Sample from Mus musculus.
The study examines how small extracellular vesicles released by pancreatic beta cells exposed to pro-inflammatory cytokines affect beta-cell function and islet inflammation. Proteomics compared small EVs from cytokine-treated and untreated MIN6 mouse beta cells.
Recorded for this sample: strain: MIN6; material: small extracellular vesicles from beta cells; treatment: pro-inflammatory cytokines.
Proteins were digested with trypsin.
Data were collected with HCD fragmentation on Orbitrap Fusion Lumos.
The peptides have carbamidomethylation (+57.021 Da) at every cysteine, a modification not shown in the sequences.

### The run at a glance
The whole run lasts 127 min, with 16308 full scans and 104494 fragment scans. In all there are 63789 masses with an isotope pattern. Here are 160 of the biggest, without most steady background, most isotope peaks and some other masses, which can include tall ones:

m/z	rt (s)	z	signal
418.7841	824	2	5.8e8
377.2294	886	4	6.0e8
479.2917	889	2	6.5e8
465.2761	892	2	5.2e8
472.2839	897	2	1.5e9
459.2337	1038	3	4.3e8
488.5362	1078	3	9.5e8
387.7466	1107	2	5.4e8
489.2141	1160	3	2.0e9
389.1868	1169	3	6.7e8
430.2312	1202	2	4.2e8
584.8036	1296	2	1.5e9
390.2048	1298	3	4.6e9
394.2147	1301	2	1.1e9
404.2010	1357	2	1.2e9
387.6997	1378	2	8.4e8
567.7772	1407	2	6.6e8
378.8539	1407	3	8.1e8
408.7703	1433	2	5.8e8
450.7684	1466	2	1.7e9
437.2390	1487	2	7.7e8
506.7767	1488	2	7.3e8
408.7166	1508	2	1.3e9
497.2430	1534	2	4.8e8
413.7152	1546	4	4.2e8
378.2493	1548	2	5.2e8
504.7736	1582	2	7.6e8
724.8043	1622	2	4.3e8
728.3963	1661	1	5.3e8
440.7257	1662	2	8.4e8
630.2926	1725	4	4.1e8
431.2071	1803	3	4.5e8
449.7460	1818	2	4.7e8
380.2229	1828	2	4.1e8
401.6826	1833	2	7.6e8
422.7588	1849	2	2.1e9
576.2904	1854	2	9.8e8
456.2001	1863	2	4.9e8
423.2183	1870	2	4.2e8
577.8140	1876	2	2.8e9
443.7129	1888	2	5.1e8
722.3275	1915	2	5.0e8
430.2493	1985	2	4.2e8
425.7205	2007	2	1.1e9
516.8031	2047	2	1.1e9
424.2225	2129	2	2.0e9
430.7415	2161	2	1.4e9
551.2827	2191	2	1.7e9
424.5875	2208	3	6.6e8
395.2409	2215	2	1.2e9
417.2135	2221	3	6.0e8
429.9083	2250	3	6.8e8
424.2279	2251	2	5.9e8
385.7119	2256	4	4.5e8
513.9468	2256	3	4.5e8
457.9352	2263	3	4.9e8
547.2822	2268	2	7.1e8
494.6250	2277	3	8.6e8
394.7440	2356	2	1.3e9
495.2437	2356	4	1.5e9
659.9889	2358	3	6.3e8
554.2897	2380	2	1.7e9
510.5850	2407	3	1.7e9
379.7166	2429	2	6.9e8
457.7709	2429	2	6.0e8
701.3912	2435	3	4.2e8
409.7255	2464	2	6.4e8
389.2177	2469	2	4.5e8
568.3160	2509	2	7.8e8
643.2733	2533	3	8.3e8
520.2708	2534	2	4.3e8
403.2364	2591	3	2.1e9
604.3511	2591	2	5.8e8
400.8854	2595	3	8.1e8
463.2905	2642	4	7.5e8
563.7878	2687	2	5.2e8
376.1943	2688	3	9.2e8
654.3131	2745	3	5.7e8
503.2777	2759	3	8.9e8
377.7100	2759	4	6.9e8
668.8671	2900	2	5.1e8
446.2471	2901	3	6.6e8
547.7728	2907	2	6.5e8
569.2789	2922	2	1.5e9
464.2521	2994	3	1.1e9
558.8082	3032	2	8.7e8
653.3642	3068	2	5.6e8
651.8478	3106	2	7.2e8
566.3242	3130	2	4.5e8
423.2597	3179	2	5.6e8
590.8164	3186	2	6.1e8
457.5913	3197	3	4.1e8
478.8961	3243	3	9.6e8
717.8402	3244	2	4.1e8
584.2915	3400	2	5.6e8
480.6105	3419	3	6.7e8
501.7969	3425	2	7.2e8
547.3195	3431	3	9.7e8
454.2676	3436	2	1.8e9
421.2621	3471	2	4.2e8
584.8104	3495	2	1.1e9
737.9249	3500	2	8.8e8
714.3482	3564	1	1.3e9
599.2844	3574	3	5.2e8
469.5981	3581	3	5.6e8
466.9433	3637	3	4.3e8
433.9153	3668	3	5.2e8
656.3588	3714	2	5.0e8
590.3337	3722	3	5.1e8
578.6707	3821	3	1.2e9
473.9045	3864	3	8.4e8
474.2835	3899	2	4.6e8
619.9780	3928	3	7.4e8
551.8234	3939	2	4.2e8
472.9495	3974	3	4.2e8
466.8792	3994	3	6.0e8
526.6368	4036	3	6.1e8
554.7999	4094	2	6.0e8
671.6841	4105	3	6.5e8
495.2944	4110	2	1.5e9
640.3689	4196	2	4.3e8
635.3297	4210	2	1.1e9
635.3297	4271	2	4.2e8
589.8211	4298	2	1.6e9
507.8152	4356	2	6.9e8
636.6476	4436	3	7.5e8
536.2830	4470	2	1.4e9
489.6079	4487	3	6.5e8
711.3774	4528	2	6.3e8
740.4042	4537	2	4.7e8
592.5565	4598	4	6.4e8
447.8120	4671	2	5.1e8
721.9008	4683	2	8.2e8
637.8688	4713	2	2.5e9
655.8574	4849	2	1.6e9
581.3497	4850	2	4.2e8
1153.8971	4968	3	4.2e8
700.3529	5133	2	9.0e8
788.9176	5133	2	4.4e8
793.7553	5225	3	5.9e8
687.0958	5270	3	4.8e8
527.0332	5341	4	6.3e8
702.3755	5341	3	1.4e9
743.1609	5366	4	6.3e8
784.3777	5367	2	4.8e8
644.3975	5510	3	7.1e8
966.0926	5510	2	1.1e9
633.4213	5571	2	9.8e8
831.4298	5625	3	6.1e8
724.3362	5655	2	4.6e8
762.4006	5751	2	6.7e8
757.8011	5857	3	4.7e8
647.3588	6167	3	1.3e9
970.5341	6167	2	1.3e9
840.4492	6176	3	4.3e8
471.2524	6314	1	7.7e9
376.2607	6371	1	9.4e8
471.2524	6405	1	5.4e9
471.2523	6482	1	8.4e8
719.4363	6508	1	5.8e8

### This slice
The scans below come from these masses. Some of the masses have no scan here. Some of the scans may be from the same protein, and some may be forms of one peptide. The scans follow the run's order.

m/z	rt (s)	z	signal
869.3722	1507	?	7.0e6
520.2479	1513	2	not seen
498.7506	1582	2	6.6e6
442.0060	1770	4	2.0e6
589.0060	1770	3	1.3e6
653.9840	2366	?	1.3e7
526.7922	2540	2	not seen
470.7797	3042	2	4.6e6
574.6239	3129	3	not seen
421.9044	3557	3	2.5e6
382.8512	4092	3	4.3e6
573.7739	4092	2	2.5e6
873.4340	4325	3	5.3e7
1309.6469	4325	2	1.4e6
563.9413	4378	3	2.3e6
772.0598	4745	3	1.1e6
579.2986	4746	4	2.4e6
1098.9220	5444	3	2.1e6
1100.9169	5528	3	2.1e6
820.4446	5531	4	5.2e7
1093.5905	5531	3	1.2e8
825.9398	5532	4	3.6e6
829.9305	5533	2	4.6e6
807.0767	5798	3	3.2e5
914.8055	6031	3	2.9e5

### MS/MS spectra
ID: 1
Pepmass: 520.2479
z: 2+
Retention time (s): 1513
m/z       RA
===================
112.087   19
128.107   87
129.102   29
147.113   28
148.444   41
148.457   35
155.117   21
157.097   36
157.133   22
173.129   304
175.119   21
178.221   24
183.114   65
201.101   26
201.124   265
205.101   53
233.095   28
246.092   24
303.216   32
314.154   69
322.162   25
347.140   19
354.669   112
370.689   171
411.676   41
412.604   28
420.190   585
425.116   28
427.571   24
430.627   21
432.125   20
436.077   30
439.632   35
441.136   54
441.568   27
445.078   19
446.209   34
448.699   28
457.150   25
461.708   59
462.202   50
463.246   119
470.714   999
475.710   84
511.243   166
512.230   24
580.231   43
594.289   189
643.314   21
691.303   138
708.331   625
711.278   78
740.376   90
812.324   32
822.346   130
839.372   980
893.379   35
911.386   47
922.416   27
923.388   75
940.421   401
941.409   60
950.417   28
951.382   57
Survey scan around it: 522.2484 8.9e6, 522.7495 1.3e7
Proposed peptides:
1. VTMNMCRK: 99%
What each peak is: immonium R-NH3 (112.087), y1-H2O (129.102), y1 (147.113), a2 (173.129), b2-H2O (183.114), b2 (201.124), internal TM-CO (205.101), internal TM (233.095), internal MN (246.092), y2 (303.216), b3-H2O (314.154), internal TMN (347.140), y5²⁺ (354.669), y6-NH3²⁺ (411.676), y6²⁺ (420.190), b4 (446.209), y7-H2O²⁺ (461.708), y7-NH3²⁺ (462.202), y3 (463.246), y7²⁺ (470.714), precursor-H2O²⁺ (511.243), y4 (594.289), y5-NH3 (691.303), y5 (708.331), y6-NH3 (822.346), y6 (839.372), b7 (893.379), y7-H2O (922.416), y7-NH3 (923.388), y7 (940.421)

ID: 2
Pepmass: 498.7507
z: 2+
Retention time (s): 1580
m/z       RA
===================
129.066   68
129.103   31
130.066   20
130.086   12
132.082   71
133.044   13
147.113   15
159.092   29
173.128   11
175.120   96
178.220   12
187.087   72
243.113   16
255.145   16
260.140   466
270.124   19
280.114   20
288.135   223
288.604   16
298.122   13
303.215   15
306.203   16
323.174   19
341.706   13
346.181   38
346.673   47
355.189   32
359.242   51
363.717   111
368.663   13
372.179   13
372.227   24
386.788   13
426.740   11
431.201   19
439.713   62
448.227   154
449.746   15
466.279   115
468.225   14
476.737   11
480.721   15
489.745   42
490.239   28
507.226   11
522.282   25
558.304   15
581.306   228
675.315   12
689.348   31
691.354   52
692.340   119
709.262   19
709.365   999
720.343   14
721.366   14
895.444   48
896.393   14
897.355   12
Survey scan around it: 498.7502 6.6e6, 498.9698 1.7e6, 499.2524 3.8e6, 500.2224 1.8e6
Proposed peptides:
1. TWQDYKR: 99%
What each peak is: immonium W (159.092), y1 (175.120), a2 (260.140), b2-H2O (270.124), b2 (288.135), y2 (303.215), y5-H2O²⁺ (346.181), y5-NH3²⁺ (346.673), y5²⁺ (355.189), y6-NH3²⁺ (439.713), y6²⁺ (448.227), y3 (466.279), precursor-H2O²⁺ (489.745), precursor-NH3²⁺ (490.239), y4 (581.306), y5-H2O (691.354), y5-NH3 (692.340), y5 (709.365), y6 (895.444)

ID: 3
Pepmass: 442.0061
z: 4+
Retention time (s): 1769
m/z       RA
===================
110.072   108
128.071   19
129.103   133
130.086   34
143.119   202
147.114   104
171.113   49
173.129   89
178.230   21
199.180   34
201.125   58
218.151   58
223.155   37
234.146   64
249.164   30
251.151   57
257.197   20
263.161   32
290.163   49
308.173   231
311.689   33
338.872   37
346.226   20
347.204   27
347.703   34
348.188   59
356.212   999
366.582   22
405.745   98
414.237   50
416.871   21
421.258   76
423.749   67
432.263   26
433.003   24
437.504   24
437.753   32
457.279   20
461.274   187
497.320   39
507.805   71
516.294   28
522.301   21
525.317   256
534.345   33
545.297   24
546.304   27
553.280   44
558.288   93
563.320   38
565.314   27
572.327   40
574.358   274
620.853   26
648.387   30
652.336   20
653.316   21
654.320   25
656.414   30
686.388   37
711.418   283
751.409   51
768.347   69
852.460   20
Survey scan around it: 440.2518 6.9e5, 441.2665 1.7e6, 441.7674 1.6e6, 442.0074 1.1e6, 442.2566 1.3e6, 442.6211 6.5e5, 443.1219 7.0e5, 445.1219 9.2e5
Proposed peptides:
1. SIRPAPETVKKPQDAK: 99%
What each peak is: y1-H2O (129.103), y1-NH3 (130.086), y1 (147.114), a2 (173.129), b2 (201.125), y2 (218.151), b5²⁺ (263.161), b6²⁺ (311.689), y9³⁺ (338.872), y11³⁺ (414.237), precursor-H2O⁴⁺ (437.504), precursor-NH3⁴⁺ (437.753), y8²⁺ (457.279), a5 (497.320), y9²⁺ (507.805), y14³⁺ (522.301), b5 (525.317), y5 (558.288), y10-H2O²⁺ (563.320), y10²⁺ (572.327), y11²⁺ (620.853), y6 (686.388), b7 (751.409), b8 (852.460)

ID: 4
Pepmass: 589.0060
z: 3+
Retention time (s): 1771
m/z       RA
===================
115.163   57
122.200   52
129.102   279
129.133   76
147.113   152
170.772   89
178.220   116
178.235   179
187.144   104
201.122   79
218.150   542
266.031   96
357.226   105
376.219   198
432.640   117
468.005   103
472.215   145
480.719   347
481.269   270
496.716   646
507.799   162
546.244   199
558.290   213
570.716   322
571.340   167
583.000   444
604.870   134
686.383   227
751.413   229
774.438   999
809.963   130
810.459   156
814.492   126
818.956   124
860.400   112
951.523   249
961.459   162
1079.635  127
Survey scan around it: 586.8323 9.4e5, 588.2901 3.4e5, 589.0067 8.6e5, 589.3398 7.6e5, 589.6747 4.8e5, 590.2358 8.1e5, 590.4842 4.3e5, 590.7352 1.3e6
Same neutral mass as scan 3, at another charge and at about the same time. The peaks in common include that scan's b2, b7, y1, y2, y5, y6 and y9²⁺.
Proposed peptides:
1. SIRPAPETVKKPQDAK: 99%
What each peak is: y1-H2O (129.102), y1 (147.113), b2 (201.122), y2 (218.150), b3 (357.226), y9²⁺ (507.799), y5 (558.290), precursor-H2O³⁺ (583.000), y6 (686.383), b7 (751.413), b14²⁺ (774.438), b15²⁺ (809.963), b15²⁺ 13C (810.459), y7 (814.492), b9 (951.523), b10 (1079.635)

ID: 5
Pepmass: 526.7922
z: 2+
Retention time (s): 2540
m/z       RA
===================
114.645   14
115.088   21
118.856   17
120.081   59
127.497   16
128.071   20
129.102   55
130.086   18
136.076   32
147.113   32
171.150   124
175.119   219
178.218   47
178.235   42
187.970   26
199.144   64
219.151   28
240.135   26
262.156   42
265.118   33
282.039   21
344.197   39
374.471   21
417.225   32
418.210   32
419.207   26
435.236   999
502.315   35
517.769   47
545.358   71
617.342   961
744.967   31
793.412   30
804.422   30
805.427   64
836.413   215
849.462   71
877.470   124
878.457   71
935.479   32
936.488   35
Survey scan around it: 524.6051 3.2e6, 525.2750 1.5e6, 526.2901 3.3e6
Proposed peptides: none found

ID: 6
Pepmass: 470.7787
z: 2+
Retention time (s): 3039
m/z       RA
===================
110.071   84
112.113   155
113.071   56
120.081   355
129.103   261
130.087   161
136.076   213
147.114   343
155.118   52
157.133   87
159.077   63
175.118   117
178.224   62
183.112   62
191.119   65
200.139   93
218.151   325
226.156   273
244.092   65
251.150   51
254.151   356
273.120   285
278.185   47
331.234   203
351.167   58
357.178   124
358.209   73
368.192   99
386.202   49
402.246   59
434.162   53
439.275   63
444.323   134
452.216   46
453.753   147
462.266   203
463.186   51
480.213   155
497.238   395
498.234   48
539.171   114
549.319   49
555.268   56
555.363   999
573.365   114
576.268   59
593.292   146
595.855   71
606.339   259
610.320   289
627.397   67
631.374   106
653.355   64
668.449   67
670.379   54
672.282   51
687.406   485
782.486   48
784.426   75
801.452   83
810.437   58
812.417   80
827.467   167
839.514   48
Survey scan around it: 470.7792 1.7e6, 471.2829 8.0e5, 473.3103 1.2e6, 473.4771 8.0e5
Proposed peptides:
1. (+26.02)-LNNELLAK: 75%
What each peak is: a1 (112.113), y1-H2O (129.103), y1-NH3 (130.087), y1 (147.114), y2-H2O (200.139), y2 (218.151), a2 (226.156), internal NE (244.092), b2 (254.151), y3 (331.234), b3-NH3 (351.167), internal NEL (357.178), b3 (368.192), y4 (444.323), precursor-NH3²⁺ (462.266), b4-NH3 (480.213), b4 (497.238), y5 (573.365), b5-NH3 (593.292), b5 (610.320), y6-NH3 (670.379), y6 (687.406), y7-NH3 (784.426), y7 (801.452)

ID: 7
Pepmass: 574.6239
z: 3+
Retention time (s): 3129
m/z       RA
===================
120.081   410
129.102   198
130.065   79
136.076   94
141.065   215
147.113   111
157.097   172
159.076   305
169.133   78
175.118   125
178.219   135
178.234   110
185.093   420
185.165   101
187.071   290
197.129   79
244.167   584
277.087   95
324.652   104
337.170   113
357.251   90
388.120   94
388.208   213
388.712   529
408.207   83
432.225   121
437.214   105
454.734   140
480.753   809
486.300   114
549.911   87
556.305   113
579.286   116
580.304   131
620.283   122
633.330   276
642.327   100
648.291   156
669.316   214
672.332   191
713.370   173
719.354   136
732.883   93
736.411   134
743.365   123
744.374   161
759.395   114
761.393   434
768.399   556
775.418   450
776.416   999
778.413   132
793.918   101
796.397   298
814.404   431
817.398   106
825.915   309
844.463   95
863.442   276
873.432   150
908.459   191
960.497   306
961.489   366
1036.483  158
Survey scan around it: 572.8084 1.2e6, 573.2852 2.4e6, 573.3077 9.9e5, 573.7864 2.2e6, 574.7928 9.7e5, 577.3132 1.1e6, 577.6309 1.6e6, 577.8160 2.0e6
Proposed peptides:
1. ADAVREATFQM(+15.99)ELPK: 99%
What each peak is: immonium F (120.081), y1-H2O (129.102), y1 (147.113), a2 (159.076), b2 (187.071), y2 (244.167), internal M(+15.99)E (277.087), y3 (357.251), y7²⁺ (454.734), y4 (486.300), y5 (633.330), b6 (642.327), b7 (713.370), y12²⁺ (732.883), y6-H2O (743.365), y6-NH3 (744.374), y13-H2O²⁺ (759.395), y6 (761.393), y13²⁺ (768.399), y14-CH4SO²⁺ (793.918), b8-H2O (796.397), b8 (814.404), y14-NH3²⁺ (817.398), y14²⁺ (825.915), y7-CH4SO (844.463), y7 (908.459), b9 (961.489)

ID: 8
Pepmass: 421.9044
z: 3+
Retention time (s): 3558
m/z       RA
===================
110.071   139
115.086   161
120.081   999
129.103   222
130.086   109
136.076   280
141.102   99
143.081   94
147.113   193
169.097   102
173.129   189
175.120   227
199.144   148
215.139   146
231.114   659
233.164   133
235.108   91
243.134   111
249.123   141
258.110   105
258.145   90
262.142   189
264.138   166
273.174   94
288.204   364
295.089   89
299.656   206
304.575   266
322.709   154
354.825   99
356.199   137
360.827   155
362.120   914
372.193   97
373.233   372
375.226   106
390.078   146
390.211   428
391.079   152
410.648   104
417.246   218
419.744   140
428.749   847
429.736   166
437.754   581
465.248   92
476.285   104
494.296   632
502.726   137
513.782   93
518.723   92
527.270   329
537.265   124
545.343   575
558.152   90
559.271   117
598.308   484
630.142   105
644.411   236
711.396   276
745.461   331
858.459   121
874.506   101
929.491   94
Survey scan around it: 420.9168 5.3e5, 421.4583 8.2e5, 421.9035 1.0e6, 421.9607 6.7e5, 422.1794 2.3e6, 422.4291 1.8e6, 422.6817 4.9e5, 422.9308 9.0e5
Proposed peptides:
1. EFLETVKELR: 99%
What each peak is: immonium F (120.081), y1 (175.120), internal LE-CO (215.139), internal LE (243.134), a2 (249.123), internal KE (258.145), y4²⁺ (273.174), y2 (288.204), y5²⁺ (322.709), b3-H2O (372.193), y6²⁺ (373.233), y3 (417.246), y7-H2O²⁺ (428.749), y7²⁺ (437.754), y8²⁺ (494.296), y4 (545.343), y5 (644.411), y6 (745.461), y7 (874.506)

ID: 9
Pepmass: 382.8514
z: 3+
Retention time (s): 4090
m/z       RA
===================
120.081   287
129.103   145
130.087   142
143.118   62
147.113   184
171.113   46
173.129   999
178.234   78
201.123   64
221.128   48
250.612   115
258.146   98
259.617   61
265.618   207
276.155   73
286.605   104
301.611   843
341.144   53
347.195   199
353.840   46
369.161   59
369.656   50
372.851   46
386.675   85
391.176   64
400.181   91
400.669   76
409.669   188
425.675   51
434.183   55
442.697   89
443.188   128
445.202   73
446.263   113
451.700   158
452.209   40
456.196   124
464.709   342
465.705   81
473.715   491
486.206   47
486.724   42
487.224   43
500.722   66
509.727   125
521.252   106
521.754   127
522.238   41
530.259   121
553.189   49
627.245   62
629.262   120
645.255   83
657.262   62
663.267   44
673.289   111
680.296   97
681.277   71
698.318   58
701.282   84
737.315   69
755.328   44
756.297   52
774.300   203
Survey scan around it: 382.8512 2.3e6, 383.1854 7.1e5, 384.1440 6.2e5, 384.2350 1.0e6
Proposed peptides:
1. SLFTDVVAEK, carrying a calcium ion in place of two protons (+37.947 Da) at an undetermined site: 90%
What each peak is: immonium F (120.081), y1-H2O (129.103), y1-NH3 (130.087), internal VA-CO (143.118), y1 (147.113), internal VA (171.113), a2 (173.129), b2 (201.123), y2-H2O (258.146), y2 (276.155), y6-NH3²⁺ (341.144), y3 (347.195), y9³⁺ (353.840), y7-H2O²⁺ (391.176), y7²⁺ (400.181), y4 (446.263), y8-H2O²⁺ (464.709), y8²⁺ (473.715), y9-H2O²⁺ (521.252), y9-H2O²⁺ 13C (521.754), y9²⁺ (530.259), a6 (673.289), y6-H2O (680.296), y6-NH3 (681.277), b6 (701.282)

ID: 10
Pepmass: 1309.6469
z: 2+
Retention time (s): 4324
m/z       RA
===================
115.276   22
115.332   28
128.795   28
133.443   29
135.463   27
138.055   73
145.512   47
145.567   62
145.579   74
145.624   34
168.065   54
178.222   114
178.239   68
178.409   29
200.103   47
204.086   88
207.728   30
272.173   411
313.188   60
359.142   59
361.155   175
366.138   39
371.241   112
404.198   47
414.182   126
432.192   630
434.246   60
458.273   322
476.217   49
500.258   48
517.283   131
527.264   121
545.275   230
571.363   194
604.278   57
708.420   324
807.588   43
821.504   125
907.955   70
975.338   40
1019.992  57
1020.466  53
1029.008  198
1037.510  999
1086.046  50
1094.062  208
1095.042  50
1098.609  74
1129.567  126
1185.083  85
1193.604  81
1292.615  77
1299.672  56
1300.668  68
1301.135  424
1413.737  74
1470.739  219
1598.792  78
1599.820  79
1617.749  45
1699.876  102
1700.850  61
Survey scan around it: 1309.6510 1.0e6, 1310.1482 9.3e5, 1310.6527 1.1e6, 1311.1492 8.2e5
Proposed peptides:
1. TMQALPYNTQGNSNNYLHLSVPR: 99%
What each peak is: internal QA (200.103), y2 (272.173), internal QAL (313.188), b3 (361.155), y3 (371.241), a4 (404.198), b4-H2O (414.182), b4 (432.192), y4 (458.273), internal PYNT (476.217), a5 (517.283), b5-H2O (527.264), b5 (545.275), y5 (571.363), internal PYNTQ (604.278), y6 (708.420), y7 (821.504), b9 (1020.466), y18-NH3²⁺ (1029.008), y18²⁺ (1037.510), y19²⁺ (1094.062), y9 (1098.609), y20²⁺ (1129.567), y21-NH3²⁺ (1185.083), y21²⁺ (1193.604), y11 (1299.672), y11 13C (1300.668), precursor-NH3²⁺ (1301.135), y12 (1413.737), y13 (1470.739), y14 (1598.792), y15 (1699.876)

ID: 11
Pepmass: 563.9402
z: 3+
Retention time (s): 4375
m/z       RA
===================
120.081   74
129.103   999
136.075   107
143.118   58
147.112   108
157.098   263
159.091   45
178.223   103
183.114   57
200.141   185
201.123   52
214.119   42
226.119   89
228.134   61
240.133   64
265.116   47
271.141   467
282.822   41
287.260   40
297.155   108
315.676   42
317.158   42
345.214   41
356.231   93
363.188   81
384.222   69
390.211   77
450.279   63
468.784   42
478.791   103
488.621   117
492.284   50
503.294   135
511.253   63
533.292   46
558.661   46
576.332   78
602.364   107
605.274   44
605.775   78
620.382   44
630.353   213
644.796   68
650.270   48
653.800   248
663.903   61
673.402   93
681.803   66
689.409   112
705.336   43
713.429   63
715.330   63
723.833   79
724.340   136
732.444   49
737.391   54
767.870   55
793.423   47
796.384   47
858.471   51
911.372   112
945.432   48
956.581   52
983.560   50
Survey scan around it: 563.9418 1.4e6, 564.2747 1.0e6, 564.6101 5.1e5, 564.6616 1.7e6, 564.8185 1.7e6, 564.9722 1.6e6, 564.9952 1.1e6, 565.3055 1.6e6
Proposed peptides:
1. GVNLPGAAVDLPAVSEK + an iron(III) ion in place of three protons (+52.911 Da) (site open): 90%
What each peak is: a2 (129.103), y1 (147.112), b2 (157.098), internal NL-CO (200.141), internal VN (214.119), internal PGA (226.119), internal NL (228.134), b3 (271.141), internal PGAA (297.155), y6²⁺ (315.676), a4 (356.231), y3 (363.188), b4 (384.222), y5 (533.292), y12²⁺ (605.274), y6 (630.353), y13-H2O²⁺ (644.796), y13²⁺ (653.800), y8 (911.372)

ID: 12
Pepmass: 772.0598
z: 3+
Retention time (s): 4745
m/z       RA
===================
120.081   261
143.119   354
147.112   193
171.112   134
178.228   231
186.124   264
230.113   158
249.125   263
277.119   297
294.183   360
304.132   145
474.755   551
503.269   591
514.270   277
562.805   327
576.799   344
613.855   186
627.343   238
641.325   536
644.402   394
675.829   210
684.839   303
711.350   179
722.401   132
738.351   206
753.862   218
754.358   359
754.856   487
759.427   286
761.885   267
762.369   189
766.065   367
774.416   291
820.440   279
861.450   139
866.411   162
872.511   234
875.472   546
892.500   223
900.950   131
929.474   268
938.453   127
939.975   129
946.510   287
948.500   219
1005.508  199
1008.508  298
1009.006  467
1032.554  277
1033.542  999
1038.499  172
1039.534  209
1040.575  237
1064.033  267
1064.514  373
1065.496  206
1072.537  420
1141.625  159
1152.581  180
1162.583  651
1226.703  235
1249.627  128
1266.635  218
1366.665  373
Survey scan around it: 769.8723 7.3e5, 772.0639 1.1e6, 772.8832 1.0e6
Proposed peptides:
1. AVQHREVQGFESATFLGYFK: 99%
What each peak is: immonium F (120.081), a2 (143.119), y1 (147.112), b2 (171.112), y4-NH3²⁺ (249.125), internal FE (277.119), y2 (294.183), b8²⁺ (474.755), b9²⁺ (503.269), y4 (514.270), b10²⁺ (576.799), y5 (627.343), b11²⁺ (641.325), b12-H2O²⁺ (675.829), b12²⁺ (684.839), b13-H2O²⁺ (711.350), b14-H2O²⁺ (761.885), b14-NH3²⁺ (762.369), precursor-H2O³⁺ (766.065), y6 (774.416), b7 (820.440), y7 (875.472), b16²⁺ (900.950), b17²⁺ (929.474), y16²⁺ (939.975), y8 (946.510), b8 (948.500), b9 (1005.508), y17²⁺ (1008.508), y17²⁺ 13C (1009.006), y9 (1033.542), y18-NH3²⁺ (1064.033), y18²⁺ (1072.537), b10 (1152.581), y10 (1162.583), y12 (1366.665)

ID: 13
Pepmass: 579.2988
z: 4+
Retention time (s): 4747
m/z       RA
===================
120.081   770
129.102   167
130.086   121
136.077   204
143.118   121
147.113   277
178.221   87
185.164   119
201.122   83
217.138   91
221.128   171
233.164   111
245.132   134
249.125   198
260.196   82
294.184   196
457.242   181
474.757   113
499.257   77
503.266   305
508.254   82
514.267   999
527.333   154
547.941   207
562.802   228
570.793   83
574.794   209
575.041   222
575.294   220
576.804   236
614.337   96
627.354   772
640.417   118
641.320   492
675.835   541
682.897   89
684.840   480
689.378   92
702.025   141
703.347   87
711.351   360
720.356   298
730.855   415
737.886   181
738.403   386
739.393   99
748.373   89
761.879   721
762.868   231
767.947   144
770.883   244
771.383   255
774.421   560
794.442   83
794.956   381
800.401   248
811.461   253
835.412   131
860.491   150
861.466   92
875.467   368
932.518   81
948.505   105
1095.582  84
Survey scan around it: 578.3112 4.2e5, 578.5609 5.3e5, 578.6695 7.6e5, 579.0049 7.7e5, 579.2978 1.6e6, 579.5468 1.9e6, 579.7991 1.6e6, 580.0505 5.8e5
The same neutral mass as scan 12, in a different charge state and at about the same time. The peaks in common include scan 12's b11²⁺, b12²⁺, y1, y2, y4, y5, y6 and y7.
Proposed peptides:
1. AVQHREVQGFESATFLGYFK: 99%
What each peak is: immonium F (120.081), y1-H2O (129.102), y1-NH3 (130.086), immonium Y (136.077), a2 (143.118), y1 (147.113), y4-NH3²⁺ (249.125), y2 (294.184), y3 (457.242), b8²⁺ (474.757), b9²⁺ (503.266), y4 (514.267), precursor-H2O⁴⁺ (574.794), precursor-NH3⁴⁺ (575.041), precursor-NH3⁴⁺ 13C (575.294), b10²⁺ (576.804), y5 (627.354), b11²⁺ (641.320), b12-H2O²⁺ (675.835), b12²⁺ (684.840), b13-H2O²⁺ (711.351), b13²⁺ (720.356), y19³⁺ (748.373), b14-H2O²⁺ (761.879), b14²⁺ (770.883), b14²⁺ 13C (771.383), y6 (774.421), b15-H2O²⁺ (835.412), y7 (875.467), b8 (948.505)

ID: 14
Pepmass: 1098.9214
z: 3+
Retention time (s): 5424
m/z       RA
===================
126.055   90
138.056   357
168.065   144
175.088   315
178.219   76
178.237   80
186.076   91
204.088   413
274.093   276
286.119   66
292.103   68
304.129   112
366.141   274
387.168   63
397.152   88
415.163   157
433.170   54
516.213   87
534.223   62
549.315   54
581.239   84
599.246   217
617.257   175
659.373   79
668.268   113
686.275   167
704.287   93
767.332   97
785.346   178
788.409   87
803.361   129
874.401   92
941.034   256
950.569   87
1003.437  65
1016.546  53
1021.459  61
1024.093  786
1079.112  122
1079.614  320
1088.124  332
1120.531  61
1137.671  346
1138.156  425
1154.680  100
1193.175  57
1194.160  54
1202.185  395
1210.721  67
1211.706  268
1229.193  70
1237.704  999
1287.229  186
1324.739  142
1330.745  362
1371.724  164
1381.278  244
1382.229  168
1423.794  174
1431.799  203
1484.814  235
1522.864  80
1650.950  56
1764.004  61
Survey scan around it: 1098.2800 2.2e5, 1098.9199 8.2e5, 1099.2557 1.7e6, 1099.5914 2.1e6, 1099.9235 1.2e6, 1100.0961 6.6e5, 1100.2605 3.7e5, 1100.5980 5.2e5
Proposed peptides:
1. ETW(+15.99)TTSVAEVQPSVLQVVNLPLVERPVCK: 70%
What each peak is: internal TW(+15.99)-H2O (286.119), internal TW(+15.99) (304.129), b3-H2O (415.163), b3 (433.170), b4-H2O (516.213), b4 (534.223), y9²⁺ (549.315), b5-H2O (617.257), y5 (659.373), b6-H2O (704.287), y6 (788.409), b7-H2O (803.361), b8-H2O (874.401), b9-H2O (1003.437), b9 (1021.459), y18²⁺ (1024.093), y19-H2O²⁺ (1079.112), y9-H2O (1079.614), y19²⁺ (1088.124), b10 (1120.531), y20²⁺ (1137.671), y21-H2O²⁺ (1193.175), y21²⁺ (1202.185), y10 (1210.721), y22-NH3²⁺ (1229.193), y22²⁺ (1237.704), y23²⁺ (1287.229), y11 (1324.739), y24²⁺ (1330.745), y25²⁺ (1381.278), y12 (1423.794), y26²⁺ (1431.799), y13 (1522.864), y14 (1650.950), y15 (1764.004)

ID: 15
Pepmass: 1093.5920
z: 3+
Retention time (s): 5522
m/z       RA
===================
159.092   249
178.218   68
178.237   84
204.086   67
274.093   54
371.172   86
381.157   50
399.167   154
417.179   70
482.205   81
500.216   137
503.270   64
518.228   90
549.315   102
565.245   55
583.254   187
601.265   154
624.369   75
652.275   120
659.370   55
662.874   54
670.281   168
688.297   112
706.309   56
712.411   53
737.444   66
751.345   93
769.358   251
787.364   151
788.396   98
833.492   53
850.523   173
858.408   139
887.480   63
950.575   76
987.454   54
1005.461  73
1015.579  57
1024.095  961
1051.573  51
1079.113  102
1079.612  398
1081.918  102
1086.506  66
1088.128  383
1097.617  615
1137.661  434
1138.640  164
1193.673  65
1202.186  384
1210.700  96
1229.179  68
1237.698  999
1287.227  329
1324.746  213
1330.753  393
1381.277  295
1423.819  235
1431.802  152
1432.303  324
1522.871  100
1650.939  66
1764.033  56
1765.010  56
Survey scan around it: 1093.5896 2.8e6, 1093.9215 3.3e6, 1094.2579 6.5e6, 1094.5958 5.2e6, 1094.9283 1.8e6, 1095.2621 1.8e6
Proposed peptides:
1. ETWTTSVAEVQPSVLQVVNLPLVERPVCK: 99%
What each peak is: immonium W (159.092), b3-H2O (399.167), b3 (417.179), b4-H2O (500.216), y4 (503.270), b4 (518.228), y9²⁺ (549.315), b5-H2O (601.265), y5 (659.370), y11²⁺ (662.874), b6-H2O (688.297), b6 (706.309), y12²⁺ (712.411), b7-H2O (787.364), b8-H2O (858.408), y7 (887.480), b9-H2O (987.454), b9 (1005.461), y18-NH3²⁺ (1015.579), y18²⁺ (1024.095), y19-H2O²⁺ (1079.113), y9-H2O (1079.612), b10-H2O (1086.506), y19²⁺ (1088.128), y9 (1097.617), y20²⁺ (1137.661), y10-NH3 (1193.673), y21²⁺ (1202.186), y10 (1210.700), y22-NH3²⁺ (1229.179), y22²⁺ (1237.698), y23²⁺ (1287.227), y11 (1324.746), y24²⁺ (1330.753), y25²⁺ (1381.277), y12 (1423.819), y26²⁺ (1431.802), y26²⁺ 13C (1432.303), y13 (1522.871), y14 (1650.939), y15 (1764.033)

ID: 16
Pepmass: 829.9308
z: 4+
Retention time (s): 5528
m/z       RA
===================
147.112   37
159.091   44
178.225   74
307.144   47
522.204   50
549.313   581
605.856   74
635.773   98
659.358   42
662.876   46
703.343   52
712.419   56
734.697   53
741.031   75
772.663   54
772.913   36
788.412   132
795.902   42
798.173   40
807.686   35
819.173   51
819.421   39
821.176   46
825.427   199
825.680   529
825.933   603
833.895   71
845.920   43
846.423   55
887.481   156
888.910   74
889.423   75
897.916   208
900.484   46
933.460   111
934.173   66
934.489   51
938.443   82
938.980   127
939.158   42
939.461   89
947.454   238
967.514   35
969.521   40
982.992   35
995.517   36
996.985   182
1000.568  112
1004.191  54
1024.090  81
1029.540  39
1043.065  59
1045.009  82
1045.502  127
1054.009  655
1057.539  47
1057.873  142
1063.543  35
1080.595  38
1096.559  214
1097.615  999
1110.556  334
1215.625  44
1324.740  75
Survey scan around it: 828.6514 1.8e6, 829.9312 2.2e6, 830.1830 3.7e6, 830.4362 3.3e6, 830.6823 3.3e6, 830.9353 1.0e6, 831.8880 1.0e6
Proposed peptides:
1. ETWTTSVAEVQPSVLQVVNLPLVERPVCK with a calcium ion in place of two protons (+37.947 Da) (unlocalised): 40%
What each peak is: y1 (147.112), immonium W (159.091), y2 (307.144), y9²⁺ (549.313), y10²⁺ (605.856), y5 (659.358), y11²⁺ (662.876), y12²⁺ (712.419), y6 (788.412), precursor-H2O⁴⁺ (825.427), precursor-NH3⁴⁺ (825.680), precursor-NH3⁴⁺ 13C (825.933), y7 (887.481), y26³⁺ (967.514), y8 (1000.568), y18²⁺ (1024.090), y27³⁺ (1029.540), y9-NH3 (1080.595), y9 (1097.615), y11 (1324.740)

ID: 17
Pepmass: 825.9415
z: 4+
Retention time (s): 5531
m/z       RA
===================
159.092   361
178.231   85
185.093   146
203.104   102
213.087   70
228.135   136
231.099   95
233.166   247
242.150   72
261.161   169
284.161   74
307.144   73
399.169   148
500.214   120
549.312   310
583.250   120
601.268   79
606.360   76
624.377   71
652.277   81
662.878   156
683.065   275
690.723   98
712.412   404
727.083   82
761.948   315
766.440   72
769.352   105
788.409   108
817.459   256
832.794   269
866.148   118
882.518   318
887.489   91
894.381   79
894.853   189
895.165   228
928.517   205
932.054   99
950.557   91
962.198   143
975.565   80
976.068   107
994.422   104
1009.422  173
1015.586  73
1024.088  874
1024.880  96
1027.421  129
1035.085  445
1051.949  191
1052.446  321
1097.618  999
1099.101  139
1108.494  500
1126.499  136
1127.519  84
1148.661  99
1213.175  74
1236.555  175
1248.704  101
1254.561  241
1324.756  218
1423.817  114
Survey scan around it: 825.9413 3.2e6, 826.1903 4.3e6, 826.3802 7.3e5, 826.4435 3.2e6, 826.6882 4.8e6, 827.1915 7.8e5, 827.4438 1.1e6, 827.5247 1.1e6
Compared with scan 15, the neutral mass is about 21.98 Da heavier. The peaks in common include that scan's y7, y9, y9²⁺, y11, y11²⁺, y12, y12²⁺ and y18²⁺. Shifted by that mass, divided by the ion's charge: that scan's y21²⁺ to 1213.175, y22²⁺ to 1248.704.
Proposed peptides:
1. ETWTTSVAEVQPSVLQVVNLPLVERPVCK with a sodium ion in place of a proton (+21.982 Da); the site is not settled: 90%
What each peak is: immonium W (159.092), internal PS (185.093), a2 (203.104), b2-H2O (213.087), internal VQ (228.135), b2 (231.099), internal LQ (242.150), internal PSV (284.161), y2 (307.144), b3-H2O (399.169), b4-H2O (500.214), y9²⁺ (549.312), b5-H2O (601.268), internal PSVLQV (624.377), y11²⁺ (662.878), y18³⁺ (683.065), y12²⁺ (712.412), y13²⁺ (761.948), y6 (788.409), y14-NH3²⁺ (817.459), y22³⁺ (832.794), y15²⁺ (882.518), y7 (887.489), y25³⁺ (928.517), y16²⁺ (932.054), y26³⁺ (962.198), y17²⁺ (975.565), y17²⁺ 13C (976.068), b9-H2O (1009.422), y18-NH3²⁺ (1015.586), y18²⁺ (1024.088), y9 (1097.618), b10-H2O (1108.494), b10 (1126.499), y21²⁺ (1213.175), b11-H2O (1236.555), y22²⁺ (1248.704), b11 (1254.561), y11 (1324.756), y12 (1423.817)

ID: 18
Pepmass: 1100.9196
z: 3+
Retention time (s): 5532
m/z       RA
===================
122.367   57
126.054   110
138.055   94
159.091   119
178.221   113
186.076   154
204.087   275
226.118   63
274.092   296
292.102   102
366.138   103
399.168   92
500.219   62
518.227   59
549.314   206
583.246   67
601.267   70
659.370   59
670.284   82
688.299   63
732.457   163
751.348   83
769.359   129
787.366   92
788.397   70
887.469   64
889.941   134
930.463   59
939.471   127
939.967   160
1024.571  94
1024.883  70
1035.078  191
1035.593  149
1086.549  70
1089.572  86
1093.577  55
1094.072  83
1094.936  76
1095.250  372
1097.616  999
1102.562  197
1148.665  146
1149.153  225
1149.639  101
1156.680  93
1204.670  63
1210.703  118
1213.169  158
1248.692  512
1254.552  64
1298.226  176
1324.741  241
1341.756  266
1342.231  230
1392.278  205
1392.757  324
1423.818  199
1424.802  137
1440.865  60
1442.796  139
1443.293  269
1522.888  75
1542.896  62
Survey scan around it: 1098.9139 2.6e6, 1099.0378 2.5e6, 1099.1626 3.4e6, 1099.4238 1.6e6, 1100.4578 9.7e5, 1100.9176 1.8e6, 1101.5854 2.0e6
The same neutral mass as scan 17, at another charge and at about the same time. Recurring here: that scan's y6, y7, y9, y9²⁺, y11, y12, y21²⁺ and y22²⁺.
Proposed peptides:
1. ETWTTSVAEVQPSVLQVVNLPLVERPVCK + a sodium ion in place of a proton (+21.982 Da) (site open): 90%
What each peak is: immonium W (159.091), internal QP (226.118), b3-H2O (399.168), b4-H2O (500.219), b4 (518.227), y9²⁺ (549.314), b5-H2O (601.267), y5 (659.370), b6-H2O (688.299), b7-H2O (787.366), y6 (788.397), y7 (887.469), precursor-H2O³⁺ (1094.936), precursor-NH3³⁺ (1095.250), y9 (1097.616), y21-NH3²⁺ (1204.670), y10 (1210.703), y21²⁺ (1213.169), y22²⁺ (1248.692), b11 (1254.552), y23²⁺ (1298.226), y11 (1324.741), y24²⁺ (1341.756), y25²⁺ (1392.278), y12 (1423.818), y26²⁺ (1442.796), y26²⁺ 13C (1443.293), y13 (1522.888)

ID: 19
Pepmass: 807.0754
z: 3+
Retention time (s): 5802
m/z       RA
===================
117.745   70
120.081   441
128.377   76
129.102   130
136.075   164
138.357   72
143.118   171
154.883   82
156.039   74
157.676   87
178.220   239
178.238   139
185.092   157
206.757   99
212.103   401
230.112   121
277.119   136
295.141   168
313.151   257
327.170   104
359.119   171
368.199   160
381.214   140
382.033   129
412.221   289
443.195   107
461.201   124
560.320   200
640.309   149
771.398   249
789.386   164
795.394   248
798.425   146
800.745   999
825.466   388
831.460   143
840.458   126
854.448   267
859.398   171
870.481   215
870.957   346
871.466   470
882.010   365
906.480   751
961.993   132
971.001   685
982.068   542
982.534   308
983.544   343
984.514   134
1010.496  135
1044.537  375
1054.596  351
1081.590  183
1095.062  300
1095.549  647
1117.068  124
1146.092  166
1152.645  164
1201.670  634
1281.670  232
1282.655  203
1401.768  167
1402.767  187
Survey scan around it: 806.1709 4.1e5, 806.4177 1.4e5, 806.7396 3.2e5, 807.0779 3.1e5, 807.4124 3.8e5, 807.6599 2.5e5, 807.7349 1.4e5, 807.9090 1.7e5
Proposed peptides:
1. QTTFEAQAFLEAVQFFRQEK picked at isotope +1: 99%
What each peak is: immonium F (120.081), y1-H2O (129.102), b2-H2O (212.103), b2 (230.112), internal FE (277.119), b3-H2O (313.151), b4-NH3 (461.201), y4 (560.320), y12²⁺ (771.398), y13-NH3²⁺ (798.425), precursor-H2O³⁺ (800.745), y6 (854.448), b8-H2O (859.398), y14²⁺ (870.957), y14²⁺ 13C (871.466), y15²⁺ (906.480), y16-H2O²⁺ (961.993), y16²⁺ (971.001), y17²⁺ (1044.537), y8 (1081.590), y18²⁺ (1095.062), y10 (1281.670)

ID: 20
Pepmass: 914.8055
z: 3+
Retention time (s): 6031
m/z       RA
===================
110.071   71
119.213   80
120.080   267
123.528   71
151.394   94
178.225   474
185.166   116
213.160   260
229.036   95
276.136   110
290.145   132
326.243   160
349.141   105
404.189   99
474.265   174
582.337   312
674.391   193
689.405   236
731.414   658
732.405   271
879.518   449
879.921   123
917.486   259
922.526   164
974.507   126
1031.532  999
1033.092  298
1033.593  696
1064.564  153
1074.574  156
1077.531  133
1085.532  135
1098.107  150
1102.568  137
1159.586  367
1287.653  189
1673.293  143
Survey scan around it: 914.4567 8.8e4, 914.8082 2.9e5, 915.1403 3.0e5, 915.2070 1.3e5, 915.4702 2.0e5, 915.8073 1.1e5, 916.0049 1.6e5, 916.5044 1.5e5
Proposed peptides:
1. VLLFGDSITQFSFQQGGWGSLLADR: 99%
What each peak is: immonium F (120.080), a2 (185.166), b2 (213.160), internal QF (276.136), y2 (290.145), b3 (326.243), y4 (474.265), y6 (674.391), y7 (731.414), b7 (732.405), y8 (917.486), y9 (974.507), y10 (1031.532), b10 (1074.574), y11 (1159.586), y12 (1287.653)

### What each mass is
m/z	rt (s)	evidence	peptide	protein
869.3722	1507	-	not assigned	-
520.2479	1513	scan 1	VTMNMCRK	-
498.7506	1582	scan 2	TWQDYKR	-
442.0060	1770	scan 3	SIRPAPETVKKPQDAK	-
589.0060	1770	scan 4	SIRPAPETVKKPQDAK	-
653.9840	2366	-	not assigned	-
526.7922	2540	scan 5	not assigned	-
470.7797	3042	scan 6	(+26.02)-LNNELLAK (uncertain)	-
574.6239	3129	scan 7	ADAVREATFQM(+15.99)ELPK	-
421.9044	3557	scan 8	EFLETVKELR	Macroh2a2
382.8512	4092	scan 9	SLFTDVVAEK + a calcium ion in place of two protons (+37.947 Da) (site open)	-
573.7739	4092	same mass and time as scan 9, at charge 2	SLFTDVVAEK and a calcium ion in place of two protons (+37.947 Da), position not fixed by the fragments	-
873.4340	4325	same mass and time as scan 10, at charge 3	TMQALPYNTQGNSNNYLHLSVPR	-
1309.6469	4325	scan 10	TMQALPYNTQGNSNNYLHLSVPR	-
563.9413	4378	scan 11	GVNLPGAAVDLPAVSEK, carrying an iron(III) ion in place of three protons (+52.911 Da) at an undetermined site	Pkm
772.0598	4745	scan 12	AVQHREVQGFESATFLGYFK	-
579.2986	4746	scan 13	AVQHREVQGFESATFLGYFK	-
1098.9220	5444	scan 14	ETW(+15.99)TTSVAEVQPSVLQVVNLPLVERPVCK (uncertain)	-
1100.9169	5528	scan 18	ETWTTSVAEVQPSVLQVVNLPLVERPVCK plus a sodium ion in place of a proton (+21.982 Da), site not determined	-
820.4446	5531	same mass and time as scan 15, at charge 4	ETWTTSVAEVQPSVLQVVNLPLVERPVCK	-
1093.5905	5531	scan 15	ETWTTSVAEVQPSVLQVVNLPLVERPVCK	-
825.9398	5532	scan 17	ETWTTSVAEVQPSVLQVVNLPLVERPVCK, carrying a sodium ion in place of a proton (+21.982 Da) at an undetermined site	-
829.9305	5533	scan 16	ETWTTSVAEVQPSVLQVVNLPLVERPVCK with a calcium ion in place of two protons (+37.947 Da); the site is not settled (only a guess)	-
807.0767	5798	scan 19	QTTFEAQAFLEAVQFFRQEK picked at isotope +1	-
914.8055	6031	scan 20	VLLFGDSITQFSFQQGGWGSLLADR	Iah1